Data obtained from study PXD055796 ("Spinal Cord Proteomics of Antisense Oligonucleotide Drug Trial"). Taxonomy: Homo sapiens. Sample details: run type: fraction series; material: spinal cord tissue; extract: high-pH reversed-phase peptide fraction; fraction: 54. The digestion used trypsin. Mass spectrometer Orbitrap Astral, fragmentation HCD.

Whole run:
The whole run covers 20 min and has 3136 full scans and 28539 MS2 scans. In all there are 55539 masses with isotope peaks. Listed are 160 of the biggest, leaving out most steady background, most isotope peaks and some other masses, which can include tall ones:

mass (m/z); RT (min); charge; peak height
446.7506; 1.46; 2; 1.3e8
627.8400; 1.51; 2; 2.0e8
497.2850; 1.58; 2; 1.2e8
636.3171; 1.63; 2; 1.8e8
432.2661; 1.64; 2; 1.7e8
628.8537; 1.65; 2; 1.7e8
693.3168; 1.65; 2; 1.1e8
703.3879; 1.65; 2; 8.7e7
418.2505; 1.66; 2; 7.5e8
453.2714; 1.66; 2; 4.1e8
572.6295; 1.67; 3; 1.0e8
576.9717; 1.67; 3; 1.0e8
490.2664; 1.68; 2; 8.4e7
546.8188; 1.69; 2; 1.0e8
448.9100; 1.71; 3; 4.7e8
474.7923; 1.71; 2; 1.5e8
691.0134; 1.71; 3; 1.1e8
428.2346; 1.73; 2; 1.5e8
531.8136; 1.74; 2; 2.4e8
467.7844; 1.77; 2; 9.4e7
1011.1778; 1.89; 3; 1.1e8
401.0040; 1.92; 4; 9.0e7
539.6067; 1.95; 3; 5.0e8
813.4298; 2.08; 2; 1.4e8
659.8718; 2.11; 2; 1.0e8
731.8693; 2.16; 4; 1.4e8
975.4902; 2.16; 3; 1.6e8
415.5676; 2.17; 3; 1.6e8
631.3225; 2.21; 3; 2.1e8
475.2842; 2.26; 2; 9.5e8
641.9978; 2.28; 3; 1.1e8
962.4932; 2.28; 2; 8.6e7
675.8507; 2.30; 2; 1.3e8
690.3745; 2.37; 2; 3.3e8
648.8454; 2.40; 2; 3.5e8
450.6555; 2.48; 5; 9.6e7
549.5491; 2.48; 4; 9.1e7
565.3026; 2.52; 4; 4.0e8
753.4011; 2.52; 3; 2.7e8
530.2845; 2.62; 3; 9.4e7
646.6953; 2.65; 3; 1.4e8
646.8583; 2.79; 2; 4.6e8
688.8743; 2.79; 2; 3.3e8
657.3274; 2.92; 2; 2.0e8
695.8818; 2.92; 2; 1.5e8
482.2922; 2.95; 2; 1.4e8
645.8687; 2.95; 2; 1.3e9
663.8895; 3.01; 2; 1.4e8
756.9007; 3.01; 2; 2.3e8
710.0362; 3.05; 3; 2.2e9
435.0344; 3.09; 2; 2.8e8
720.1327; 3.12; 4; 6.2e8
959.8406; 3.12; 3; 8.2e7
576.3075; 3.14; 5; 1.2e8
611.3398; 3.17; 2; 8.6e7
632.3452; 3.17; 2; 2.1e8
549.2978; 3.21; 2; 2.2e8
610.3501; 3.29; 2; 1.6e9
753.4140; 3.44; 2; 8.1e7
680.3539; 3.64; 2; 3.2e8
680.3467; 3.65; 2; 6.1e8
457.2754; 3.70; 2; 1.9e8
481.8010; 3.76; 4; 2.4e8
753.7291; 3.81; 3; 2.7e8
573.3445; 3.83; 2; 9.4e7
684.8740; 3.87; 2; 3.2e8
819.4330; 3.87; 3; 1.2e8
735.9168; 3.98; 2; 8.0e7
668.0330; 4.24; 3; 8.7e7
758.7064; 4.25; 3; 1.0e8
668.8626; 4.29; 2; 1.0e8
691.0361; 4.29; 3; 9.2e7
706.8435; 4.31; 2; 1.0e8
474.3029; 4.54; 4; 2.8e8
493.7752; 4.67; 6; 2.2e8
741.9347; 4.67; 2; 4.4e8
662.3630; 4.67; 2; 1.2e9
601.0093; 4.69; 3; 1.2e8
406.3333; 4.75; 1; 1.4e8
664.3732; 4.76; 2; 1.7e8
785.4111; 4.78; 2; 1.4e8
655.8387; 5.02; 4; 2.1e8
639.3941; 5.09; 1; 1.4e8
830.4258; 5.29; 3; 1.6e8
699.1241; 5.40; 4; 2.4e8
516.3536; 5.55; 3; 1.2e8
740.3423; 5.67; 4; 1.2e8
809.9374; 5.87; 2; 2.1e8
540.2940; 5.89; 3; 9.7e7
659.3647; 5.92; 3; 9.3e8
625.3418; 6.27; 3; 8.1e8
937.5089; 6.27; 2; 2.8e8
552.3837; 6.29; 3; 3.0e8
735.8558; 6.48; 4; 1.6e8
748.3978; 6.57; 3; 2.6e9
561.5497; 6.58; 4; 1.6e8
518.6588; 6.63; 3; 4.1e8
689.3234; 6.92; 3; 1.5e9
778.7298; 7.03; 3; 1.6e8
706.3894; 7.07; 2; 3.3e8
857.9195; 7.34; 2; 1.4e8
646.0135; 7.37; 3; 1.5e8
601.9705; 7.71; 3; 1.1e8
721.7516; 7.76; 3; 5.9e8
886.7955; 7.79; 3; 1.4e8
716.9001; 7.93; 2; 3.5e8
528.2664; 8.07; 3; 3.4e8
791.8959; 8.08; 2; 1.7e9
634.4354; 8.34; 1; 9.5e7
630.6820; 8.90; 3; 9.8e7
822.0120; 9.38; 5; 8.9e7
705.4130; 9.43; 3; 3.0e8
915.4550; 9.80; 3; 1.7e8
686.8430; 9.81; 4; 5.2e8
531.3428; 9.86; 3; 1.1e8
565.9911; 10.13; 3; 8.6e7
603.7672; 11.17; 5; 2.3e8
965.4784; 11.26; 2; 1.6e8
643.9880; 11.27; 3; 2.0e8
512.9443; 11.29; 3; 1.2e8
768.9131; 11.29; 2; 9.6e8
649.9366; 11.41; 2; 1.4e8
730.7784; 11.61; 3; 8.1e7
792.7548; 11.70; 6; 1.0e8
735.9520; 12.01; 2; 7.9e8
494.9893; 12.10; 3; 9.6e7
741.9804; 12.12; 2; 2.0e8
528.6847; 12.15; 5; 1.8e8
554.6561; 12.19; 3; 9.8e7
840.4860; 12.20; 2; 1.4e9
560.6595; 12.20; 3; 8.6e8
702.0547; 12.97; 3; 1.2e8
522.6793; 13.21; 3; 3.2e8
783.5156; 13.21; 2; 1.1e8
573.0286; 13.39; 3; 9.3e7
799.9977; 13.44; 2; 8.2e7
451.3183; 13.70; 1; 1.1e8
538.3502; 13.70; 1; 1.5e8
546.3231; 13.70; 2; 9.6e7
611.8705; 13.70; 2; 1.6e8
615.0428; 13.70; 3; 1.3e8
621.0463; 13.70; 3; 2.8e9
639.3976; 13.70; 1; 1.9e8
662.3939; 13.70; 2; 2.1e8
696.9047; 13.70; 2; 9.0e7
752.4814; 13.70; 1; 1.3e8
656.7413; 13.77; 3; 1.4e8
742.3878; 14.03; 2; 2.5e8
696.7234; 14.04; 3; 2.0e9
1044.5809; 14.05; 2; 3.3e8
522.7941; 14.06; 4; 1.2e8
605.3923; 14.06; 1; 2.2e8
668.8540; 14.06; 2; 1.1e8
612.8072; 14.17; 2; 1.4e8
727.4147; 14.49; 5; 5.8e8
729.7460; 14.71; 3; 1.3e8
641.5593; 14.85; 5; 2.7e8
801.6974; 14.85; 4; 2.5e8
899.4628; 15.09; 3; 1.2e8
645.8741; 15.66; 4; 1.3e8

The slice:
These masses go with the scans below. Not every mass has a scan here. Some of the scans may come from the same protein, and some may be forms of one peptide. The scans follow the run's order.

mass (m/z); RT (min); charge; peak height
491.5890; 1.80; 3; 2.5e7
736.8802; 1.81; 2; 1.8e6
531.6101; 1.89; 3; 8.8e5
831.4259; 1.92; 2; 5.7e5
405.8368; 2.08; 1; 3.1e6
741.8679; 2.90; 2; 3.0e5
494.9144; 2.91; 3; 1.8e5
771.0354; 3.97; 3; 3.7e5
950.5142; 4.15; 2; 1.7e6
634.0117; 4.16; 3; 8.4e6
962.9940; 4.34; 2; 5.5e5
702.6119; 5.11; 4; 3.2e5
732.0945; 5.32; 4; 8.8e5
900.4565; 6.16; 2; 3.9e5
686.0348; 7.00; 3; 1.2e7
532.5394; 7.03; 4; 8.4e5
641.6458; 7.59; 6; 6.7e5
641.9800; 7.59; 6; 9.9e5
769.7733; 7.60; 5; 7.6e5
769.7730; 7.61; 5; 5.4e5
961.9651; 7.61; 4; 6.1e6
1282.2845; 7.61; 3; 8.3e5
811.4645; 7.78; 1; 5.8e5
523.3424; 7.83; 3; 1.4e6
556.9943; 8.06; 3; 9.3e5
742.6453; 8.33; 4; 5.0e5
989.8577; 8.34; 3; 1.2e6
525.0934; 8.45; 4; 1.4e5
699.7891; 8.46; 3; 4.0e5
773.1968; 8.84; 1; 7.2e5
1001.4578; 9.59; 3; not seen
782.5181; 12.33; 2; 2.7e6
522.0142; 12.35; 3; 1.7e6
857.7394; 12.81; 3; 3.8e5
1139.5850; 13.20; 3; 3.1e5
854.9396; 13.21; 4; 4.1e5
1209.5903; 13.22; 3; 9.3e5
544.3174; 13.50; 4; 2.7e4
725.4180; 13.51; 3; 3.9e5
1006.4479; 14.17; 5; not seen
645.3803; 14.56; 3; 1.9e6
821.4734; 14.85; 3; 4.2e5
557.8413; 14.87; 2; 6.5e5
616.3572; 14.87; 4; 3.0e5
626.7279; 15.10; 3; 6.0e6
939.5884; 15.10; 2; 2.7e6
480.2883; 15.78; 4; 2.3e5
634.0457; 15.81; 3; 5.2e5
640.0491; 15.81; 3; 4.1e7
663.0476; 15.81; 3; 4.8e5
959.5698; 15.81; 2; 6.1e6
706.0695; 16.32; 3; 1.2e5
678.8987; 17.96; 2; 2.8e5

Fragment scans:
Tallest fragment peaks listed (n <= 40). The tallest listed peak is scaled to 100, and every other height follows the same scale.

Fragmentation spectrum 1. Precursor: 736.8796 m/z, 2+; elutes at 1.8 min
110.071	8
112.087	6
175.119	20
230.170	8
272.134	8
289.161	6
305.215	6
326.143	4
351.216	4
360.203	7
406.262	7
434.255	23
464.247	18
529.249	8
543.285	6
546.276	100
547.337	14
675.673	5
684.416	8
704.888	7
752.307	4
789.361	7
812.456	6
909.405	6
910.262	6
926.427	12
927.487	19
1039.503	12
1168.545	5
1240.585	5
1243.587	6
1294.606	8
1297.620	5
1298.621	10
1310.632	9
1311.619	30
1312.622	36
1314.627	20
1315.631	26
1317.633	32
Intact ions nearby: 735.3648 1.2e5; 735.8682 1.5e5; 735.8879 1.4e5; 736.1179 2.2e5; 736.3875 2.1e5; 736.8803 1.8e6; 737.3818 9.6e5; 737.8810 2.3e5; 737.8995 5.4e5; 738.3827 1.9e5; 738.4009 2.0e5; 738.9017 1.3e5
Proposed sequence: (+304.21)-EIHQDWANR (99%)
Peak annotations:
- 110.071: imm H
- 112.087: imm R-NH3
- 175.119: y1
- 272.134: y2-NH3
- 289.161: y2
- 305.215: tag ion
- 360.203: y3
- 406.262: a1
- 434.255: b1
- 464.247: b5^2
- 529.249: y4-NH3
- 546.276: y4
- 547.337: b2
- 789.361: y6
- 812.456: b4
- 909.405: y7-NH3
- 926.427: y7
- 927.487: b5
- 1039.503: y8
- 1298.621: b8

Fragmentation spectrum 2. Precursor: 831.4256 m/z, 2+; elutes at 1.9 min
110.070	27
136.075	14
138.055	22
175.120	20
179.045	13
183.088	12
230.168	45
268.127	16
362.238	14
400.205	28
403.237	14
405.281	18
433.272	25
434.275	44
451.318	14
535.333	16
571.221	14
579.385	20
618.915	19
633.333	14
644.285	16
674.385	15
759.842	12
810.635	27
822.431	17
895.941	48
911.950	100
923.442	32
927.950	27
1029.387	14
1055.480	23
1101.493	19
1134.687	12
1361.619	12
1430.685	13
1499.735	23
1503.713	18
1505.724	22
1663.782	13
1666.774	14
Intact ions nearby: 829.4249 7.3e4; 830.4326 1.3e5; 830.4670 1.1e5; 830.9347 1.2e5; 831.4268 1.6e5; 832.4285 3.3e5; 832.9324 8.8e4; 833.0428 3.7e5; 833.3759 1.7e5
Proposed sequence: (+304.21)-ETC(+57.02)VEC(+57.02)QK(+304.21) (90%)
Peak annotations:
- 451.318: y1
- 579.385: y2
- 822.431: parent-H2O^2
- 923.442: b5

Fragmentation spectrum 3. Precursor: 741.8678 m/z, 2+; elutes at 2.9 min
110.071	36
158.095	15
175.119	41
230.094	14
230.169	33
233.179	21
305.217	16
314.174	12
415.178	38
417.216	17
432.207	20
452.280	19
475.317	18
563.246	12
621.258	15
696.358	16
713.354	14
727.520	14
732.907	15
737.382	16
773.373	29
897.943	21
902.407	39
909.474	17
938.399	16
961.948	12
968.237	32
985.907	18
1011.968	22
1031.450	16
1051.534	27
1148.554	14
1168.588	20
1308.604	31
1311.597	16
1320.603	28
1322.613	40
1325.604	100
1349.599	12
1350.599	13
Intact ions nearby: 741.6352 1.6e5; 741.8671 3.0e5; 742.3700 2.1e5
Proposed sequence: (+304.21)-FEEAAGAAPC(+57.02)R (99%)
Peak annotations:
- 158.095: y1-NH3
- 175.119: y1
- 415.178: y3-NH3
- 432.207: y3
- 452.280: b1
- 773.373: y8
- 902.407: y9
- 909.474: b6
- 1031.450: y10
- 1051.534: b8
- 1308.604: b10

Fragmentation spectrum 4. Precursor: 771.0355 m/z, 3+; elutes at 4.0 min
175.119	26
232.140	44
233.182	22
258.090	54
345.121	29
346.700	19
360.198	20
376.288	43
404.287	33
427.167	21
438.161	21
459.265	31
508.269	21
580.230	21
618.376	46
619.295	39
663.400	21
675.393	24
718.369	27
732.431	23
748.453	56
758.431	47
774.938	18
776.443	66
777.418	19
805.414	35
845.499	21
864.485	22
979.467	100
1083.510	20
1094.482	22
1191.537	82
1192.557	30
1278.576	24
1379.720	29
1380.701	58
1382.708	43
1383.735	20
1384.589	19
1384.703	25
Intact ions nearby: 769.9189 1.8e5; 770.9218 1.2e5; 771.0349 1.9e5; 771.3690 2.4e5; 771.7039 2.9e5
Proposed sequence: (+304.21)-VVDGTPC(+57.02)SPDSSSVC(+57.02)VQGR (99%)
Peak annotations:
- 175.119: y1
- 232.140: y2
- 258.090: int(PC(+57.02))
- 345.121: int(PC(+57.02)S)
- 360.198: y3
- 376.288: a1
- 404.287: b1
- 459.265: y4
- 618.376: b3
- 619.295: y5
- 675.393: b4
- 718.369: y6
- 748.453: a5
- 758.431: b5-H2O
- 776.443: b5
- 979.467: y9
- 1094.482: y10
- 1191.537: y11
- 1278.576: y12

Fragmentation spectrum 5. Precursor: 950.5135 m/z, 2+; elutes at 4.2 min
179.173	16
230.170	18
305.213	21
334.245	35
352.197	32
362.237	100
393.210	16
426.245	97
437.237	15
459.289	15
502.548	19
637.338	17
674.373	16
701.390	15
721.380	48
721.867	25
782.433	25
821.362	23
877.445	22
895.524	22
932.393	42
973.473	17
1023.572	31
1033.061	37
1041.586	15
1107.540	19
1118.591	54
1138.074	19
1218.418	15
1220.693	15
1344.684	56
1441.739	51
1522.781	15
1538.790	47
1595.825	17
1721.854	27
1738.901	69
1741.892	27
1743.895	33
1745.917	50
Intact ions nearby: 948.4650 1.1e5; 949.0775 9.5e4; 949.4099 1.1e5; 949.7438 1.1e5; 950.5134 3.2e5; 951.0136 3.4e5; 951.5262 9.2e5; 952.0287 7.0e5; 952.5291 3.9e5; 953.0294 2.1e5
Proposed sequence: (+304.21)-GPPPELQPQPEGPPR (99%)
Peak annotations:
- 305.213: tag ion
- 334.245: a1
- 352.197: y3-NH3
- 362.237: b1
- 426.245: y4
- 437.237: int(PPEL)
- 459.289: b2
- 721.380: y13^2
- 782.433: b5
- 877.445: y8
- 895.524: b6
- 1023.572: b7
- 1118.591: y10
- 1344.684: y12
- 1441.739: y13
- 1538.790: y14

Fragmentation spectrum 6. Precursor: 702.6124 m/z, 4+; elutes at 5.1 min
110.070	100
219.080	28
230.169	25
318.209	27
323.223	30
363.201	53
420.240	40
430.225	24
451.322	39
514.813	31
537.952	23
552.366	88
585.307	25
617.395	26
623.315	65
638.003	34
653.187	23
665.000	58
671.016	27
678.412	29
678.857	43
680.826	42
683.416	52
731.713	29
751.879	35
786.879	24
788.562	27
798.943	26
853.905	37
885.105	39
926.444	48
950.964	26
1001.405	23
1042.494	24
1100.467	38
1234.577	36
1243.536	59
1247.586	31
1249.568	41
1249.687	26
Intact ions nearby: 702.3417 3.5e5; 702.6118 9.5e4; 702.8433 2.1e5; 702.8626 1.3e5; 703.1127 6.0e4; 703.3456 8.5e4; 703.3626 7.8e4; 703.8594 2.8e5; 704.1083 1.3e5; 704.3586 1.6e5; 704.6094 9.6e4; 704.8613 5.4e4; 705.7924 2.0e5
Proposed sequence: (+304.21)-N(+0.98)K(+304.21)EDQYDHLDAADMTK(+304.21) (80%)
Peak annotations:
- 110.070: imm H
- 420.240: b1
- 451.322: y1
- 552.366: y2
- 623.315: b10^3
- 683.416: y3
- 751.879: b7^2

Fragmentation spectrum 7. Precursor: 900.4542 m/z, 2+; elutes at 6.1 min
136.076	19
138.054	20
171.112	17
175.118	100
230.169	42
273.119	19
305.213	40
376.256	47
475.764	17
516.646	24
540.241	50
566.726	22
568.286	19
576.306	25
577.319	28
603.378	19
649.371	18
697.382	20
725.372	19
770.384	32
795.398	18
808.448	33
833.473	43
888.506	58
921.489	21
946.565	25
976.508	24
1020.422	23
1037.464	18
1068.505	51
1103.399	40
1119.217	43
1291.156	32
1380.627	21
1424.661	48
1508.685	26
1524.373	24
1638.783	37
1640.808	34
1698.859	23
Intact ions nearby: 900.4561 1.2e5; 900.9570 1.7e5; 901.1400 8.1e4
Proposed sequence: (+304.21)-AGGIETIANEYSDR (99%)
Peak annotations:
- 136.076: imm Y
- 175.118: y1
- 273.119: y2-NH3
- 305.213: tag ion
- 376.256: b1
- 540.241: y4
- 603.378: b4
- 833.473: b6
- 946.565: b7
- 1068.505: y9
- 1424.661: y13

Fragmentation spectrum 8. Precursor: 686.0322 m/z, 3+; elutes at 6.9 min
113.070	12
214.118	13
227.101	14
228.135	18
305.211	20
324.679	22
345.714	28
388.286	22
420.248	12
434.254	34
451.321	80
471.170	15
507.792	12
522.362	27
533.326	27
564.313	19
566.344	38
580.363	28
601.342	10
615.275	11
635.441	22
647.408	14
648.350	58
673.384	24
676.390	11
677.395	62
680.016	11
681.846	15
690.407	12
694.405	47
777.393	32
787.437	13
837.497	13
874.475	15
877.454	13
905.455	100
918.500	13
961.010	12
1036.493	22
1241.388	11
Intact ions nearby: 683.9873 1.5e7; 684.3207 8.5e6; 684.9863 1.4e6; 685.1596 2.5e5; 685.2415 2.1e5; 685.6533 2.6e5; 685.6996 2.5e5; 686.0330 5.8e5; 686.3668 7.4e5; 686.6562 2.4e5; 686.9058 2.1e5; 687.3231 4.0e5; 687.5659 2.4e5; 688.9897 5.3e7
Proposed sequence: (+304.21)-EVDEQMLNVQN(+0.98)K(+304.21) (99%)
Peak annotations:
- 214.118: int(NV)
- 228.135: int(LN)
- 305.211: tag ion
- 434.254: b1
- 451.321: y1
- 533.326: b2
- 566.344: y2
- 648.350: b3
- 676.390: y3-H2O
- 694.405: y3
- 777.393: b4
- 877.454: a5
- 905.455: b5
- 1036.493: b6

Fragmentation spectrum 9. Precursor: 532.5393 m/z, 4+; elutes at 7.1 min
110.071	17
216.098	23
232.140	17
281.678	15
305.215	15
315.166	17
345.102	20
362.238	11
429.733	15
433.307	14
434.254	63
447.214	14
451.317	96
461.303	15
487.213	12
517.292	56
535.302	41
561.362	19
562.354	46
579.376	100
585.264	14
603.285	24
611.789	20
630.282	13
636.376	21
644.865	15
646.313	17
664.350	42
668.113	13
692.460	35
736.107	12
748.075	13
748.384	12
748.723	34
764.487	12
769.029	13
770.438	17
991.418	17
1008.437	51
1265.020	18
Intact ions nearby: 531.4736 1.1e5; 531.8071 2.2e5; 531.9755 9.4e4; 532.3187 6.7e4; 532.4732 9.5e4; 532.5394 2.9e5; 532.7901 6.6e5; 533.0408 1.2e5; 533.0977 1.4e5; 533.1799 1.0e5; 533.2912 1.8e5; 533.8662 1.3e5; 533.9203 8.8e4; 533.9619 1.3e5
Proposed sequence: (+304.21)-ETENDDLTNVIQK(+304.21) (99%)
Peak annotations:
- 216.098: int(TN)
- 281.678: y2-NH3^2
- 305.215: tag ion
- 315.166: int(TNV)
- 345.102: int(NDD)
- 433.307: y1-H2O
- 434.254: b1
- 451.317: y1
- 517.292: b2-H2O
- 535.302: b2
- 561.362: y2-H2O
- 562.354: y2-NH3
- 579.376: y2
- 664.350: b3
- 692.460: y3
- 991.418: b6-NH3
- 1008.437: b6

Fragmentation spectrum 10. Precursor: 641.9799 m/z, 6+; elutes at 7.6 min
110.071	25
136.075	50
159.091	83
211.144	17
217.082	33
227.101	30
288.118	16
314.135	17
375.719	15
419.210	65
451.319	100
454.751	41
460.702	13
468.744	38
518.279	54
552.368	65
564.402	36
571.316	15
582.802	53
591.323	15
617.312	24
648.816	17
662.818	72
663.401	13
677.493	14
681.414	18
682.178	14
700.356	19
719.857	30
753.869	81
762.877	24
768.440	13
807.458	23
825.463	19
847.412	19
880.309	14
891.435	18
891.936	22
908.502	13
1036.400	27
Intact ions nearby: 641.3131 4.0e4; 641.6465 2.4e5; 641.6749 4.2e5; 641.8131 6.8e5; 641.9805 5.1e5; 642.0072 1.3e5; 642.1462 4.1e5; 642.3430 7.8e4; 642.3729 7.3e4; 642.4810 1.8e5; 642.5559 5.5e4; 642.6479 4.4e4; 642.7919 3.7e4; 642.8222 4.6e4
Proposed sequence: (+304.21)-EHEHVVEC(+57.02)ISWAPESSYSSISEATGSETK(+304.21) selected as M+2 (99%)
Peak annotations:
- 110.071: imm H
- 136.075: imm Y
- 159.091: imm W
- 217.082: int(ES)
- 227.101: int(PE)
- 288.118: int(SEA)
- 314.135: int(PES)
- 375.719: y4-H2O^2
- 419.210: b4^2
- 451.319: y1
- 454.751: y6-H2O^2
- 468.744: b5^2
- 518.279: b6^2
- 552.368: y2
- 571.316: b2
- 582.802: b7^2
- 662.818: b8^2
- 663.401: y3-H2O
- 681.414: y3
- 700.356: b3
- 753.869: b10-H2O^2
- 762.877: b10^2
- 768.440: y4
- 807.458: y5-H2O
- 825.463: y5
- 891.435: b12^2
- 891.936: b12^2 M+1
- 908.502: y6-H2O

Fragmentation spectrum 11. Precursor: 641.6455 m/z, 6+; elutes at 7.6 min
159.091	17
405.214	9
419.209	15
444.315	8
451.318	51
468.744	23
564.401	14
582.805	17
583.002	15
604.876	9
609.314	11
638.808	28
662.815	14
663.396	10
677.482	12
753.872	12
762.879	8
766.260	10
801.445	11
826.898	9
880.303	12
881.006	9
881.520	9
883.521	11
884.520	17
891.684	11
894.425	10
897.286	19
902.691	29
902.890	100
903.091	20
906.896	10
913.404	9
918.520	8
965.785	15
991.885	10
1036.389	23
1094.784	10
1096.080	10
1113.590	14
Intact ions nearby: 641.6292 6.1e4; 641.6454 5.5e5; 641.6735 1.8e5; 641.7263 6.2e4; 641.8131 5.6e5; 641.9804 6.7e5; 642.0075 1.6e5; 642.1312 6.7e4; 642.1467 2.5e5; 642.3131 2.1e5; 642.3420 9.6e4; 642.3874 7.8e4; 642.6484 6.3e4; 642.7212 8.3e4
Proposed sequence: (+304.21)-EHEHVVEC(+57.02)ISWAPESSYSSISEATGSETK(+304.21) (60%)
Peak annotations:
- 159.091: imm W
- 419.209: b4^2
- 451.318: y1
- 468.744: b5^2
- 582.805: b7^2
- 638.808: parent-NH3^6
- 662.815: b8^2
- 663.396: y3-H2O
- 753.872: b10-H2O^2
- 762.879: b10^2

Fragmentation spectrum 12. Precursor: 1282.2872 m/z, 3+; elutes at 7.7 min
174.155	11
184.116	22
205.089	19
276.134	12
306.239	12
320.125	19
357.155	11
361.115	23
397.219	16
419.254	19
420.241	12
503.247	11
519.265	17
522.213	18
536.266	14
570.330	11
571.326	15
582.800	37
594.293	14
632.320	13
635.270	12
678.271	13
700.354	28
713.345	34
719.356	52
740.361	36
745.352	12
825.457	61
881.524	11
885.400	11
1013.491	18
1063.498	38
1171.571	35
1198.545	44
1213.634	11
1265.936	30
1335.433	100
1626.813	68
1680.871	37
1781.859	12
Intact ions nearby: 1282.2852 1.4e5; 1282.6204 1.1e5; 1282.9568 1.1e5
Proposed sequence: (+304.21)-EHEHVVEC(+57.02)ISWAPESSYSSISEATGSETK(+304.21) (90%)
Peak annotations:
- 571.326: b2
- 582.800: b7^2
- 700.354: b3
- 719.356: b9^2
- 825.457: y5
- 1213.634: y9
- 1781.859: b12

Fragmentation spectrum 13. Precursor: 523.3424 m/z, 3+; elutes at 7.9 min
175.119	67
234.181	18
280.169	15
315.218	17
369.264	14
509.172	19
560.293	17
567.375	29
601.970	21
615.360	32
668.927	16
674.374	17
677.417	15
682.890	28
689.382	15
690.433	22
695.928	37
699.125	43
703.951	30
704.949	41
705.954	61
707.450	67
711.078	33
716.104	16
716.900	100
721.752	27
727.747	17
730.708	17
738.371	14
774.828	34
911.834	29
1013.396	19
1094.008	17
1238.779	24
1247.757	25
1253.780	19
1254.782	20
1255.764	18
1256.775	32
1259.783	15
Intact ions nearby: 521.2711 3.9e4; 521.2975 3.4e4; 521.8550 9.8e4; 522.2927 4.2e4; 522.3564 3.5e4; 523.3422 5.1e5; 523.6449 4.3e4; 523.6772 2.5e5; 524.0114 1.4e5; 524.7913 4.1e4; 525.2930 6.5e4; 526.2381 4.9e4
Proposed sequence: (+304.21)-K(+304.21)VIPSLFR (90%)
Peak annotations:
- 175.119: y1
- 369.264: b1^2
- 567.375: b5^2

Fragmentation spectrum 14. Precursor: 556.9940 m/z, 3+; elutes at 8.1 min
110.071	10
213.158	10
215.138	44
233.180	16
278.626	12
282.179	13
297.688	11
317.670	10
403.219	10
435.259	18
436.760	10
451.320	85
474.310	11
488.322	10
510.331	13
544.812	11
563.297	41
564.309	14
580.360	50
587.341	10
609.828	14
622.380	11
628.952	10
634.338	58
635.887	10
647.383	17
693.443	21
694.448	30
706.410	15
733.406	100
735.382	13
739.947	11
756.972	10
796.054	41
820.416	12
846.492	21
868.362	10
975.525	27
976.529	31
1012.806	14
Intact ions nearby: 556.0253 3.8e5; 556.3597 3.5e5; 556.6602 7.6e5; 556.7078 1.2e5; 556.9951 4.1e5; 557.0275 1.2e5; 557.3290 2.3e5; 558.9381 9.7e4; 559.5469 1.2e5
Proposed sequence: (+304.21)-EEAVLELEK(+304.21) selected as M+1 (99%)
Peak annotations:
- 213.158: int(VL)
- 451.320: y1
- 563.297: b2
- 580.360: y2
- 634.338: b3
- 693.443: y3
- 694.448: y3 M+1
- 733.406: b4
- 846.492: b5
- 975.525: b6
- 976.529: b6 M+1

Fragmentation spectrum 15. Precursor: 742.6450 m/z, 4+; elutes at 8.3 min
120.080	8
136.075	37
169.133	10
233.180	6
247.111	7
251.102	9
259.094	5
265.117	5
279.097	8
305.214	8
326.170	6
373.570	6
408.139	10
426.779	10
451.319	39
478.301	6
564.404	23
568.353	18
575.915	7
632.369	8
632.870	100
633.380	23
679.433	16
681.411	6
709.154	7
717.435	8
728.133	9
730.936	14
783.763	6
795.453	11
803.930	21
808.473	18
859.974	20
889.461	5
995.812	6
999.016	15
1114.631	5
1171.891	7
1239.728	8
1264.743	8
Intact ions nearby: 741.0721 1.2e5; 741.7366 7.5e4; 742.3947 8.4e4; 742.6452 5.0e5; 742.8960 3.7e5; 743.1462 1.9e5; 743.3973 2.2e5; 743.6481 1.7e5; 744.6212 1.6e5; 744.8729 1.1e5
Proposed sequence: (+304.21)-DK(+304.21)PSVEPVEEYDYEDLK(+304.21) (99%)
Peak annotations:
- 136.075: imm Y
- 251.102: int(YD-CO)
- 259.094: int(EE)
- 279.097: int(YD)
- 305.214: tag ion
- 326.170: int(VEP)
- 408.139: int(EYD)
- 426.779: b2^2
- 451.319: y1
- 564.404: y2
- 568.353: b5^2
- 632.870: b6^2
- 679.433: y3
- 681.411: b7^2
- 730.936: b8^2
- 795.453: b9^2
- 808.473: y4
- 859.974: b10^2
- 999.016: b12^2
- 1264.743: b6

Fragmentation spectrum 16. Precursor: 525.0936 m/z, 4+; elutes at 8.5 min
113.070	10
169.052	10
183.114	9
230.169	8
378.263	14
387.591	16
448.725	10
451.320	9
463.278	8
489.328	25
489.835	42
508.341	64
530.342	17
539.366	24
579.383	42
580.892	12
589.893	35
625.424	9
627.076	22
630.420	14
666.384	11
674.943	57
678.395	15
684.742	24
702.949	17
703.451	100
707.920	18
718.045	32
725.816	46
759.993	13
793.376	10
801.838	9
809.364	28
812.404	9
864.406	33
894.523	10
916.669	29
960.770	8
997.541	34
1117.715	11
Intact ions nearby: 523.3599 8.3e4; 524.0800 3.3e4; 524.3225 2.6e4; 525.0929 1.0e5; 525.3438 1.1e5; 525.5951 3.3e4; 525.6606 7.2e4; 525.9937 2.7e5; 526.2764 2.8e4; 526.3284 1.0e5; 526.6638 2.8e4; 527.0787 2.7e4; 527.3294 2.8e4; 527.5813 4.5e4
Proposed sequence: (+304.21)-AGIK(+304.21)VTVAGLAGK(+304.21) (99%)
Peak annotations:
- 451.320: y1
- 489.835: b4^2
- 508.341: y2
- 539.366: b5^2
- 579.383: y3
- 580.892: b6-H2O^2
- 589.893: b6^2
- 630.420: b7-H2O^2
- 674.943: b8^2
- 703.451: b9^2
- 759.993: b10^2

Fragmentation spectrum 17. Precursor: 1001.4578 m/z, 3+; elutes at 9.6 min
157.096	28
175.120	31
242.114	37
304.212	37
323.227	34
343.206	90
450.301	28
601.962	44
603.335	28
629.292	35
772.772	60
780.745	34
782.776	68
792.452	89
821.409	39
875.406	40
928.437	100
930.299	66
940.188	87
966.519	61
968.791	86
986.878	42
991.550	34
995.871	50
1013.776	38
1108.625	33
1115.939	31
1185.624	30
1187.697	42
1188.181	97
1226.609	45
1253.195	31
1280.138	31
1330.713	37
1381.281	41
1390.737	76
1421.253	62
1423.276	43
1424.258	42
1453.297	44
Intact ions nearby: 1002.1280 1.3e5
Proposed sequence: (+304.21)-QDLC(+57.02)GVSTC(+57.02)DTLGMADVGTVC(+57.02)DPAR (60%)
Peak annotations:
- 175.120: y1
- 343.206: y3
- 821.409: b4
- 875.406: y8

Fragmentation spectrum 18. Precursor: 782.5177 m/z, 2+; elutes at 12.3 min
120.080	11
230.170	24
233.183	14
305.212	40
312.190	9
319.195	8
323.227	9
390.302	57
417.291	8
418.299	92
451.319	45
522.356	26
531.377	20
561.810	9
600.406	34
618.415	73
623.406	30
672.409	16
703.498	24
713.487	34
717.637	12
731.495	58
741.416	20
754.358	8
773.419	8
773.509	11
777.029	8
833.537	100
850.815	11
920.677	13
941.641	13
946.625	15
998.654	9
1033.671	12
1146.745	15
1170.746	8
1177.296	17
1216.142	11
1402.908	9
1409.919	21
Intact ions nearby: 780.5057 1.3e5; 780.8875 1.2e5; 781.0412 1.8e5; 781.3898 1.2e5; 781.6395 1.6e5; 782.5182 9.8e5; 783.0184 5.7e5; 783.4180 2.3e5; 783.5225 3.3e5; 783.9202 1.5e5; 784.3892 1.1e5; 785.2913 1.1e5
Proposed sequence: (+304.21)-ILSLPITAK(+304.21) (99%)
Peak annotations:
- 305.212: tag ion
- 312.190: int(PIT)
- 390.302: a1
- 418.299: b1
- 451.319: y1
- 522.356: y2
- 531.377: b2
- 600.406: b3-H2O
- 618.415: b3
- 623.406: y3
- 713.487: b4-H2O
- 731.495: b4
- 773.509: parent-H2O^2
- 833.537: y5
- 941.641: b6
- 946.625: y6
- 1033.671: y7
- 1146.745: y8

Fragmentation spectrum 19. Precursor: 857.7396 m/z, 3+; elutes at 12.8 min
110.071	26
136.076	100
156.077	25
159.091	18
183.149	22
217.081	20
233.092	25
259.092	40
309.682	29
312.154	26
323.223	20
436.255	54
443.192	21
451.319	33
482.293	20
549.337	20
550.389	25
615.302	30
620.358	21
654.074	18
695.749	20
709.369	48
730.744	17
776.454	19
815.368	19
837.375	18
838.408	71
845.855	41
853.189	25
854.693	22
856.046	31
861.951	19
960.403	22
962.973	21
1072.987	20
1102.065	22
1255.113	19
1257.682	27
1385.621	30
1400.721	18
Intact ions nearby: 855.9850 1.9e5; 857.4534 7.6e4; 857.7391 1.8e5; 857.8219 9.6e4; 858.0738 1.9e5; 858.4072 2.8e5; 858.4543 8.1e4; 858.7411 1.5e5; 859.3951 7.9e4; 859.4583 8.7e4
Proposed sequence: (+304.21)-MIC(+57.02)EYSEEVTPIAVEMTQH (75%)
Peak annotations:
- 110.071: imm H
- 136.076: imm Y
- 156.077: y1
- 436.255: b1
- 549.337: b2
- 709.369: b3
- 815.368: y7
- 838.408: b4

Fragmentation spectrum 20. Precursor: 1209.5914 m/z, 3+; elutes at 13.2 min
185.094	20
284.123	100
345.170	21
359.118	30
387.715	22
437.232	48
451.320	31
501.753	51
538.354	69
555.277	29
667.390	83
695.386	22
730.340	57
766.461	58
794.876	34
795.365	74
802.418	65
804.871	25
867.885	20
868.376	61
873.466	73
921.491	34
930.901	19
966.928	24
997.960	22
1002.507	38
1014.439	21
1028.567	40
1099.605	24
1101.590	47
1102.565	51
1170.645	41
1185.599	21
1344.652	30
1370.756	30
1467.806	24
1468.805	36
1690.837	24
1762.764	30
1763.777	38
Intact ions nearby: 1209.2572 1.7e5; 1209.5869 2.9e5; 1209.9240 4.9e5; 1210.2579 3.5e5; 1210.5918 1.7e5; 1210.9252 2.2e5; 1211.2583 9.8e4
Proposed sequence: (+304.21)-SSSSVQMMESTESSNTTIEDEDVK(+42.01)ARK(+304.21) (60%)
Peak annotations:
- 451.320: y1
- 1762.764: b14
- 1763.777: b14 M+1

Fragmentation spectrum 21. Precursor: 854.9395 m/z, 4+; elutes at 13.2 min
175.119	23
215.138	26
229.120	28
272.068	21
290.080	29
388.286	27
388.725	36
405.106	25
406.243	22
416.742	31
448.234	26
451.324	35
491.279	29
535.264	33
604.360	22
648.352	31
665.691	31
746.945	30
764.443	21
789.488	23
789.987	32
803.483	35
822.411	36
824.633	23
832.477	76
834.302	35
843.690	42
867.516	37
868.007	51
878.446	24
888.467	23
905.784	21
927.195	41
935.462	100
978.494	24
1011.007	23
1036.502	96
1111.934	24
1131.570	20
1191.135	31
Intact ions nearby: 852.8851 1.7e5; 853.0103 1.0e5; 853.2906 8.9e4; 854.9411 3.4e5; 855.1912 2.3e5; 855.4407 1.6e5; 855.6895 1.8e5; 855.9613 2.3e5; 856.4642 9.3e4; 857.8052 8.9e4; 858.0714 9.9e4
Proposed sequence: (+304.21)-EGLLDVEK(+304.21)LEC(+57.02)EDELTGTEISC(+57.02)LR (99%)
Peak annotations:
- 175.119: y1
- 215.138: int(LT)
- 229.120: int(LD)
- 272.068: int(EC(+57.02)-H2O)
- 290.080: int(EC(+57.02))
- 405.106: int(C(+57.02)ED)
- 448.234: y3
- 491.279: b2
- 535.264: y4
- 604.360: b3
- 648.352: y5
- 746.945: b8^2
- 803.483: b9^2
- 832.477: b5
- 868.007: b10^2
- 878.446: y7
- 935.462: y8
- 1036.502: y9
- 1131.570: y10-H2O
- 1191.135: b15^2

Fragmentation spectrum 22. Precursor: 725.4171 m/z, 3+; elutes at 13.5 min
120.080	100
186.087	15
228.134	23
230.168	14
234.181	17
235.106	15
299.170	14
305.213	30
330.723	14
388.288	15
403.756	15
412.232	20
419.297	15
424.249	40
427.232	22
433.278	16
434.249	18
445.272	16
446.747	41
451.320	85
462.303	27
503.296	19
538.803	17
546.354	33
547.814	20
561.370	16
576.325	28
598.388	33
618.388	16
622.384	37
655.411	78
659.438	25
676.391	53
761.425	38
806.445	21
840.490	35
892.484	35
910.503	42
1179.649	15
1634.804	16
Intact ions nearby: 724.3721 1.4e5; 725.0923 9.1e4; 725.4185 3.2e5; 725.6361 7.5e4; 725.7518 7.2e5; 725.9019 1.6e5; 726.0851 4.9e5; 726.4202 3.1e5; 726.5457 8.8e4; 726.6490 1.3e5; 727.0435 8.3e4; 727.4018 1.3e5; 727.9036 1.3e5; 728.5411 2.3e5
Proposed sequence: (+304.21)-QIIFSSLFSPQGNK(+304.21) (90%)
Peak annotations:
- 120.080: imm F
- 305.213: tag ion
- 424.249: y5^2
- 433.278: b1
- 451.320: y1
- 546.354: b2
- 622.384: y3
- 659.438: b3
- 806.445: y12-NH3^2

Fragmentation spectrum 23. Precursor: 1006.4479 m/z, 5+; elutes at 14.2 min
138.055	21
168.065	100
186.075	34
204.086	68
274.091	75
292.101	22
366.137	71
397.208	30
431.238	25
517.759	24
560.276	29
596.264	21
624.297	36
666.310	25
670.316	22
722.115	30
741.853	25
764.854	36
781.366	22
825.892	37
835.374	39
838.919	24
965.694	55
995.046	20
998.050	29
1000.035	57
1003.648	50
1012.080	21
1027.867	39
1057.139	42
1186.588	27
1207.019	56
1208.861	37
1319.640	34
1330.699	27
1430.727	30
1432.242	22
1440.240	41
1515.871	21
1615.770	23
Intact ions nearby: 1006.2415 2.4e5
Proposed sequence: no reliable match

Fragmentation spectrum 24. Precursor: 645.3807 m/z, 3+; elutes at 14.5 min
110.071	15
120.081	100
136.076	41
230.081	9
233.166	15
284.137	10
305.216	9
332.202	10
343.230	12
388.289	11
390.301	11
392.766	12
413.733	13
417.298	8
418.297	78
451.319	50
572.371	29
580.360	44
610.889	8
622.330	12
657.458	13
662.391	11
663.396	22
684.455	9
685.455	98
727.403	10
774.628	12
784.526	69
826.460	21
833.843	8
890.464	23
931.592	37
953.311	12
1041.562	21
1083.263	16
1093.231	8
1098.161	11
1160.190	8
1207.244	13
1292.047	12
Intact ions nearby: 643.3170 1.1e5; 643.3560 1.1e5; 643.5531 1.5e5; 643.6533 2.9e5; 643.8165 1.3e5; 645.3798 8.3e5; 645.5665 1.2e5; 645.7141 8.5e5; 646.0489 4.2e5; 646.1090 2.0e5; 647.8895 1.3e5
Proposed sequence: (+304.21)-LPGLVFLYM(+15.99)EK(+304.21) (99%)
Peak annotations:
- 120.081: imm F
- 136.076: imm Y
- 305.216: tag ion
- 390.301: a1
- 418.297: b1
- 451.319: y1
- 572.371: b3
- 580.360: y2
- 657.458: a4
- 663.396: y3-CH4SO
- 685.455: b4
- 727.403: y3
- 784.526: b5
- 826.460: y4-CH4SO
- 890.464: y4
- 931.592: b6

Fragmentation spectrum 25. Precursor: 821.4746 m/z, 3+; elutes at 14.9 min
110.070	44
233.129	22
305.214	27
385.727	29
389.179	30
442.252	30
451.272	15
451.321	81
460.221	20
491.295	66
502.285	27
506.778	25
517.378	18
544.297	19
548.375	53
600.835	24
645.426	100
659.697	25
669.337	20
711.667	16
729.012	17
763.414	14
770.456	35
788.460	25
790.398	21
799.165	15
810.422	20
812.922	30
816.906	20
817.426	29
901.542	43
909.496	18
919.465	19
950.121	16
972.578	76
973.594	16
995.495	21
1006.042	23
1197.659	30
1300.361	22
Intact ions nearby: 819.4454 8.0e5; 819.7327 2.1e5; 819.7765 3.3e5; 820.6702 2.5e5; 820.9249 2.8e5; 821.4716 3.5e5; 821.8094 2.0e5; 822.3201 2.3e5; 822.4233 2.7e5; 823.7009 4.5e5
Proposed sequence: (+304.21)-WPSLLAPYQAC(+57.02)LIPPK(+304.21) (90%)
Peak annotations:
- 305.214: tag ion
- 451.321: y1
- 460.221: int(APYQ)
- 491.295: b1
- 548.375: y2
- 645.426: y3
- 770.456: b4-H2O
- 788.460: b4
- 901.542: b5
- 972.578: b6

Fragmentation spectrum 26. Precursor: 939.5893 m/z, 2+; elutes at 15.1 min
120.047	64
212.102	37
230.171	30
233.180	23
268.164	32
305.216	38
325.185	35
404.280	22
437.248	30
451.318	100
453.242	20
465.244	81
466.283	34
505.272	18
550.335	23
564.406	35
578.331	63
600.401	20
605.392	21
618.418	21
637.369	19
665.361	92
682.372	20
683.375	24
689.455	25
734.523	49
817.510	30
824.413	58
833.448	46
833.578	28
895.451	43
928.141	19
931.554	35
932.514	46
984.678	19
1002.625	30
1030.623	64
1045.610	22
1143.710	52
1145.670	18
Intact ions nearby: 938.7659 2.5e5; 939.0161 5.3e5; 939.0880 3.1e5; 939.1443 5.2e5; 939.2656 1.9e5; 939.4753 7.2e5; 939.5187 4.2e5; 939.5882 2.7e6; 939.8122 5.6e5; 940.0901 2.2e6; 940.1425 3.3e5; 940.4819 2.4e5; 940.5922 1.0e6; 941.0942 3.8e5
Proposed sequence: (+304.21)-C(+57.02)LSPAVIVGLLK(+304.21) (99%)
Peak annotations:
- 268.164: int(PAV)
- 305.216: tag ion
- 437.248: a1
- 451.318: y1
- 465.244: b1
- 550.335: a2
- 564.406: y2
- 578.331: b2
- 637.369: a3
- 665.361: b3
- 734.523: y4
- 833.448: b5
- 833.578: y5
- 932.514: b6
- 1045.610: b7

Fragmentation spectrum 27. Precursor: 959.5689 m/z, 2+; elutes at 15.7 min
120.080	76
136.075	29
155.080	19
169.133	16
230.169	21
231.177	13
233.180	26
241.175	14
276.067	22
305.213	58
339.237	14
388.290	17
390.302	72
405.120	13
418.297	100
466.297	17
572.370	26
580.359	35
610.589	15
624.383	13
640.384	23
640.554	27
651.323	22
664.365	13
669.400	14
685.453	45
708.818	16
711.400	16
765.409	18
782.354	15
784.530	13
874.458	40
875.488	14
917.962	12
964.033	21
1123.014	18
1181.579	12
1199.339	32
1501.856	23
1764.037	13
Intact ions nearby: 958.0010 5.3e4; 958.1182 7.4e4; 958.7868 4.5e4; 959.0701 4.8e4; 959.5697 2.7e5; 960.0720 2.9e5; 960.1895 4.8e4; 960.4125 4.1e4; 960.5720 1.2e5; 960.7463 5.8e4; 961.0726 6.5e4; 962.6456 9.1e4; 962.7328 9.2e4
Compared with scan 24, this peptide measures about 16.00 Da lighter. Recurring here: that scan's b1, b3, b4 and y2. Shifted by that mass: scan 24's y3 to 711.400, y4 to 874.458.
Proposed sequence: (+304.21)-LPGLVFLYMEK(+304.21) (99%)
Peak annotations:
- 120.080: imm F
- 136.075: imm Y
- 155.080: int(PG)
- 305.213: tag ion
- 390.302: a1
- 418.297: b1
- 572.370: b3
- 580.359: y2
- 685.453: b4
- 711.400: y3
- 874.458: y4

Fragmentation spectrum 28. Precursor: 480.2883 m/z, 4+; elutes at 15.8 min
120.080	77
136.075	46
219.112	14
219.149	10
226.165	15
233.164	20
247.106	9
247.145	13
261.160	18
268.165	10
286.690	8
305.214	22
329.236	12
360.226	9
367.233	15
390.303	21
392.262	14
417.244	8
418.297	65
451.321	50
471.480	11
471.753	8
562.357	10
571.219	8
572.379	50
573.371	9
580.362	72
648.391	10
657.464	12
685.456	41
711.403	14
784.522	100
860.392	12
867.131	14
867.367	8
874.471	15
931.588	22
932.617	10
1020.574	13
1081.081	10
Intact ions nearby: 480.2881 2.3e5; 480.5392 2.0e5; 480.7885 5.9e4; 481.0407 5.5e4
The same neutral mass as scan 27, in a different charge state and at about the same time. Shared peaks include scan 27's b1, b3, b4, y2, y3 and y4.
Proposed sequence: (+304.21)-LPGLVFLYMEK(+304.21) (99%)
Peak annotations:
- 120.080: imm F
- 136.075: imm Y
- 219.149: int(VF-CO)
- 226.165: y1^2
- 233.164: int(FL-CO)
- 247.145: int(VF)
- 261.160: int(FL)
- 268.165: int(PGL)
- 305.214: tag ion
- 360.226: int(LVF)
- 367.233: int(PGLV)
- 390.303: a1
- 418.297: b1
- 451.321: y1
- 562.357: y2-H2O
- 572.379: b3
- 580.362: y2
- 657.464: a4
- 685.456: b4
- 711.403: y3
- 784.522: b5
- 874.471: y4
- 931.588: b6

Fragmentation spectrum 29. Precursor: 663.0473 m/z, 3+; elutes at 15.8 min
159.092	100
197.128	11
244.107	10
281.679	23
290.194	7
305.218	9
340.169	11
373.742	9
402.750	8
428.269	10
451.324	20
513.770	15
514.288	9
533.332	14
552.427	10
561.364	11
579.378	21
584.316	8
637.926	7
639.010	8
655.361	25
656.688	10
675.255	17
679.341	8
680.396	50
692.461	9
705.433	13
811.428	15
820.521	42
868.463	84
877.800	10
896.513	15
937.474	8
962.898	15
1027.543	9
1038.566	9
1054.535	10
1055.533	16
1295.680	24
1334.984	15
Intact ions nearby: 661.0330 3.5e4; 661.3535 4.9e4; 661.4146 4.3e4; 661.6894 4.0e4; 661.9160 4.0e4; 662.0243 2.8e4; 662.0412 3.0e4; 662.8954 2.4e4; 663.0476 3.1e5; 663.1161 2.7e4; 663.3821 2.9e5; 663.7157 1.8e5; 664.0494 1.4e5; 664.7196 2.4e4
Proposed sequence: (+304.21)-LDFMGWLGAIQK(+304.21) (99%)
Peak annotations:
- 159.092: imm W
- 244.107: int(GW)
- 281.679: y2-NH3^2
- 290.194: y2^2
- 305.218: tag ion
- 373.742: y4-NH3^2
- 451.324: y1
- 533.332: b2
- 579.378: y2
- 680.396: b3
- 692.461: y3
- 811.428: b4
- 820.521: y5
- 868.463: b5
- 1054.535: b6
- 1295.680: b9

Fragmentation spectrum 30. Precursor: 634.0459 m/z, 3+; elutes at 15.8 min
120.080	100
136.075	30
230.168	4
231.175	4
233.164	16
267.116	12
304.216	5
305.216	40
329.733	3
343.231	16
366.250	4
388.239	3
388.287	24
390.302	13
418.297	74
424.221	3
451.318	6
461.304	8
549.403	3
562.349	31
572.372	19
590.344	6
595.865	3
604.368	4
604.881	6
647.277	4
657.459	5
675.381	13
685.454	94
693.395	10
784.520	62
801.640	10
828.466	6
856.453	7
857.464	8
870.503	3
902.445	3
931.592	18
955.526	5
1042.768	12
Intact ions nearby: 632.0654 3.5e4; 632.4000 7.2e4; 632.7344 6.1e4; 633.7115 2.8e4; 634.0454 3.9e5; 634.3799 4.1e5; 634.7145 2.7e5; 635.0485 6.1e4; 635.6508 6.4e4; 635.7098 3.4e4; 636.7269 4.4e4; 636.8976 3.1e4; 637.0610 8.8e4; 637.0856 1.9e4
Compared with scan 27, the neutral mass is about 18.01 Da lighter. Recurring here: scan 27's b1, b3 and b4. Shifted by that mass: scan 27's y2 to 562.349, y3 to 693.395, y4 to 856.453.
Proposed sequence: (+304.21)-LPGLVFLYME(-18.01)K(+304.21) (90%)
Peak annotations:
- 120.080: imm F
- 136.075: imm Y
- 305.216: tag ion
- 390.302: a1
- 418.297: b1
- 424.221: int(FLY)
- 451.318: y1
- 562.349: y2
- 572.372: b3
- 657.459: a4
- 675.381: y3-H2O
- 685.454: b4
- 693.395: y3
- 784.520: b5
- 856.453: y4
- 931.592: b6

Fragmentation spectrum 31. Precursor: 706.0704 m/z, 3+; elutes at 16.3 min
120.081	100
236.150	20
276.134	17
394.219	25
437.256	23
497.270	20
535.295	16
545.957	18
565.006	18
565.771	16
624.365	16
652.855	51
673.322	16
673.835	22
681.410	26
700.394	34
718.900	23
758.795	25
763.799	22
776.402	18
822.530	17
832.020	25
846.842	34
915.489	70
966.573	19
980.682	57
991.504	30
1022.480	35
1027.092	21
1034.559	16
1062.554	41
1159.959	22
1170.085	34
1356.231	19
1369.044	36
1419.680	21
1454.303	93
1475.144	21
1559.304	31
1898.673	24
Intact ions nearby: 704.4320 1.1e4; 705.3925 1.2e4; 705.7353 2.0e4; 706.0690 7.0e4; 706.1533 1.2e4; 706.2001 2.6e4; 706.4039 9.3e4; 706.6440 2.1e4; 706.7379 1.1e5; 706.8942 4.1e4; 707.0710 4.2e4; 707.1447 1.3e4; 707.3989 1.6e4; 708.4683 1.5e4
Proposed sequence: (+304.21)-FSTFAGFLLFETK(+304.21) (90%)
Peak annotations:
- 120.081: imm F
- 276.134: int(FAG)
- 681.410: y3
- 700.394: parent-NH3^3
- 915.489: b6
- 1034.559: a7
- 1062.554: b7

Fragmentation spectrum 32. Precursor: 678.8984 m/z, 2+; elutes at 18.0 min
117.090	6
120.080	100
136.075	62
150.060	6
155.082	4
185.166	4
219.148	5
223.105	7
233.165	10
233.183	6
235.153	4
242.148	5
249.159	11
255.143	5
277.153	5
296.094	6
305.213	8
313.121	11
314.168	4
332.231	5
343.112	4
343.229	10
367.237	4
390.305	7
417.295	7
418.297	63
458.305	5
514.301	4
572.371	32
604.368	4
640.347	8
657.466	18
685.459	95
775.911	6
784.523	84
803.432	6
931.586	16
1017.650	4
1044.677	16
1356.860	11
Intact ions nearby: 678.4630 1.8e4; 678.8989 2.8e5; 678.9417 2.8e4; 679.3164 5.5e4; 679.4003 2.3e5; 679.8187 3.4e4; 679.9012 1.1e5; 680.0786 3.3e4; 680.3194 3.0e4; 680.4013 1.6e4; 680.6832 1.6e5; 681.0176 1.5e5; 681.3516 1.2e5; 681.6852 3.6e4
Against scan 27, the neutral mass is about 561.34 Da lighter. Shared peaks include that scan's b1, b3 and b4. Moved by the same mass: that scan's y3 to 150.060 (y1 here), y4 to 313.121 (y2 here).
Proposed sequence: (+304.21)-LPGLVFLYM (99%)
Peak annotations:
- 120.080: imm F
- 136.075: imm Y
- 150.060: y1
- 155.082: int(PG)
- 249.159: int(LY-CO)
- 277.153: int(LY)
- 305.213: tag ion
- 313.121: y2
- 390.305: a1
- 418.297: b1
- 514.301: int(PGLVF)
- 572.371: b3
- 685.459: b4
- 784.523: b5
- 931.586: b6
- 1044.677: b7

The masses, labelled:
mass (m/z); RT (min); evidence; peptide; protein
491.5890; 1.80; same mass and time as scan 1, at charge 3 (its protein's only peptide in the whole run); (+304.21)-EIHQDWANR; BRK1 (rests on one peptide)
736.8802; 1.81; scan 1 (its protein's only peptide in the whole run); (+304.21)-EIHQDWANR; BRK1 (rests on one peptide)
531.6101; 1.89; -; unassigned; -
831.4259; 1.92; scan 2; (+304.21)-ETC(+57.02)VEC(+57.02)QK(+304.21); LIMA1
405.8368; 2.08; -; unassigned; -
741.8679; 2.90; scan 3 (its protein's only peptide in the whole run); (+304.21)-FEEAAGAAPC(+57.02)R; TBL2 (rests on one peptide)
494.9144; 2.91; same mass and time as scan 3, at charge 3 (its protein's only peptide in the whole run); (+304.21)-FEEAAGAAPC(+57.02)R; TBL2 (rests on one peptide)
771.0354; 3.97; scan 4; (+304.21)-VVDGTPC(+57.02)SPDSSSVC(+57.02)VQGR; ADAMTS4
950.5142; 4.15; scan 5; (+304.21)-GPPPELQPQPEGPPR; LAMA5
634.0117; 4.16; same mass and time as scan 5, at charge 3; (+304.21)-GPPPELQPQPEGPPR; LAMA5
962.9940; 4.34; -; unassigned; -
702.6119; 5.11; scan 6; (+304.21)-N(+0.98)K(+304.21)EDQYDHLDAADMTK(+304.21) (uncertain); HSPA4, if the peptide is right
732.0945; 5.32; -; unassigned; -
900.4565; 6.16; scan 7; (+304.21)-AGGIETIANEYSDR; HSPA4
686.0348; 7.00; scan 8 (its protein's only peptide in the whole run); (+304.21)-EVDEQMLNVQN(+0.98)K(+304.21); TUBB4B (or a close relative) (rests on one peptide)
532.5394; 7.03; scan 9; (+304.21)-ETENDDLTNVIQK(+304.21); IPO7
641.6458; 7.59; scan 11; (+304.21)-EHEHVVEC(+57.02)ISWAPESSYSSISEATGSETK(+304.21) (uncertain); PAFAH1B1, if the peptide is right
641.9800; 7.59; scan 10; (+304.21)-EHEHVVEC(+57.02)ISWAPESSYSSISEATGSETK(+304.21) selected as M+2; PAFAH1B1
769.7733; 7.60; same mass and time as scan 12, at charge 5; (+304.21)-EHEHVVEC(+57.02)ISWAPESSYSSISEATGSETK(+304.21); PAFAH1B1
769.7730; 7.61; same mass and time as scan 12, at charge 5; (+304.21)-EHEHVVEC(+57.02)ISWAPESSYSSISEATGSETK(+304.21); PAFAH1B1
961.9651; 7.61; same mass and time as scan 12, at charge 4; (+304.21)-EHEHVVEC(+57.02)ISWAPESSYSSISEATGSETK(+304.21); PAFAH1B1
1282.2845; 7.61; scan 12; (+304.21)-EHEHVVEC(+57.02)ISWAPESSYSSISEATGSETK(+304.21); PAFAH1B1
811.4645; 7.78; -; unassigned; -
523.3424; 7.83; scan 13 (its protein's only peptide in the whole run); (+304.21)-K(+304.21)VIPSLFR; OTULINL (rests on one peptide)
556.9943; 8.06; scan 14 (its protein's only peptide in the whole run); (+304.21)-EEAVLELEK(+304.21) selected as M+1; FER (rests on one peptide)
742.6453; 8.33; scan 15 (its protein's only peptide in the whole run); (+304.21)-DK(+304.21)PSVEPVEEYDYEDLK(+304.21); HBS1L (rests on one peptide)
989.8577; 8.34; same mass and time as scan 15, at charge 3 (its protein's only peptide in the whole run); (+304.21)-DK(+304.21)PSVEPVEEYDYEDLK(+304.21); HBS1L (rests on one peptide)
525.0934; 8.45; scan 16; (+304.21)-AGIK(+304.21)VTVAGLAGK(+304.21); PARK7
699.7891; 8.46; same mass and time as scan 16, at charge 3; (+304.21)-AGIK(+304.21)VTVAGLAGK(+304.21); PARK7
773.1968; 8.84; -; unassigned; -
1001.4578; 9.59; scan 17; (+304.21)-QDLC(+57.02)GVSTC(+57.02)DTLGMADVGTVC(+57.02)DPAR (uncertain); ADAMTS4, if the peptide is right
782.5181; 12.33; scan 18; (+304.21)-ILSLPITAK(+304.21); TNR
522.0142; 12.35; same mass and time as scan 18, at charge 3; (+304.21)-ILSLPITAK(+304.21); TNR
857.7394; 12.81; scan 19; (+304.21)-MIC(+57.02)EYSEEVTPIAVEMTQH (uncertain); IPO7, if the peptide is right
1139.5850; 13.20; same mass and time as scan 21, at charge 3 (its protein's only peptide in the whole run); (+304.21)-EGLLDVEK(+304.21)LEC(+57.02)EDELTGTEISC(+57.02)LR; GUCY1B1 (rests on one peptide)
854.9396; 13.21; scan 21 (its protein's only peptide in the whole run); (+304.21)-EGLLDVEK(+304.21)LEC(+57.02)EDELTGTEISC(+57.02)LR; GUCY1B1 (rests on one peptide)
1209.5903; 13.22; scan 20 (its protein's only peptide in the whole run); (+304.21)-SSSSVQMMESTESSNTTIEDEDVK(+42.01)ARK(+304.21) (uncertain); CAMK2D, if the peptide is right (rests on one peptide)
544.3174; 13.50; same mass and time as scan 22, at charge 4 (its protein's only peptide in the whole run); (+304.21)-QIIFSSLFSPQGNK(+304.21); INTS15 (rests on one peptide)
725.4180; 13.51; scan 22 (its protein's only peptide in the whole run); (+304.21)-QIIFSSLFSPQGNK(+304.21); INTS15 (rests on one peptide)
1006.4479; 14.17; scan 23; unassigned; -
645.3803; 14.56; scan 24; (+304.21)-LPGLVFLYM(+15.99)EK(+304.21); PRELP
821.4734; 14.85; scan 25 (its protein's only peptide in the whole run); (+304.21)-WPSLLAPYQAC(+57.02)LIPPK(+304.21); PARS2 (rests on one peptide)
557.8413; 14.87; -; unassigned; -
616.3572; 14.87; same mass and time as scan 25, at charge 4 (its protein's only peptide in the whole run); (+304.21)-WPSLLAPYQAC(+57.02)LIPPK(+304.21); PARS2 (rests on one peptide)
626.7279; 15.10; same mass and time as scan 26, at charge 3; (+304.21)-C(+57.02)LSPAVIVGLLK(+304.21); PHGDH
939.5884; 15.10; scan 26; (+304.21)-C(+57.02)LSPAVIVGLLK(+304.21); PHGDH
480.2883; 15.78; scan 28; (+304.21)-LPGLVFLYMEK(+304.21); PRELP
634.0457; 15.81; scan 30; (+304.21)-LPGLVFLYME(-18.01)K(+304.21); PRELP
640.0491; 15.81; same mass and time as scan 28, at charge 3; (+304.21)-LPGLVFLYMEK(+304.21); PRELP
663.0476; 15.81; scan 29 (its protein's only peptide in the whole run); (+304.21)-LDFMGWLGAIQK(+304.21); ARAP1 (rests on one peptide)
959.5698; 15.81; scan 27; (+304.21)-LPGLVFLYMEK(+304.21); PRELP
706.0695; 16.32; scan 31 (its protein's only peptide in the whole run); (+304.21)-FSTFAGFLLFETK(+304.21); C1QTNF3 (rests on one peptide)
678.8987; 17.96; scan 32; (+304.21)-LPGLVFLYM; PRELP

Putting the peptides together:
- Scans 24, 27, 28, 30 and 32: 2 peptides of Prolargin (PRELP, P51888). These scans cover residues 149-159 of its 382 residues.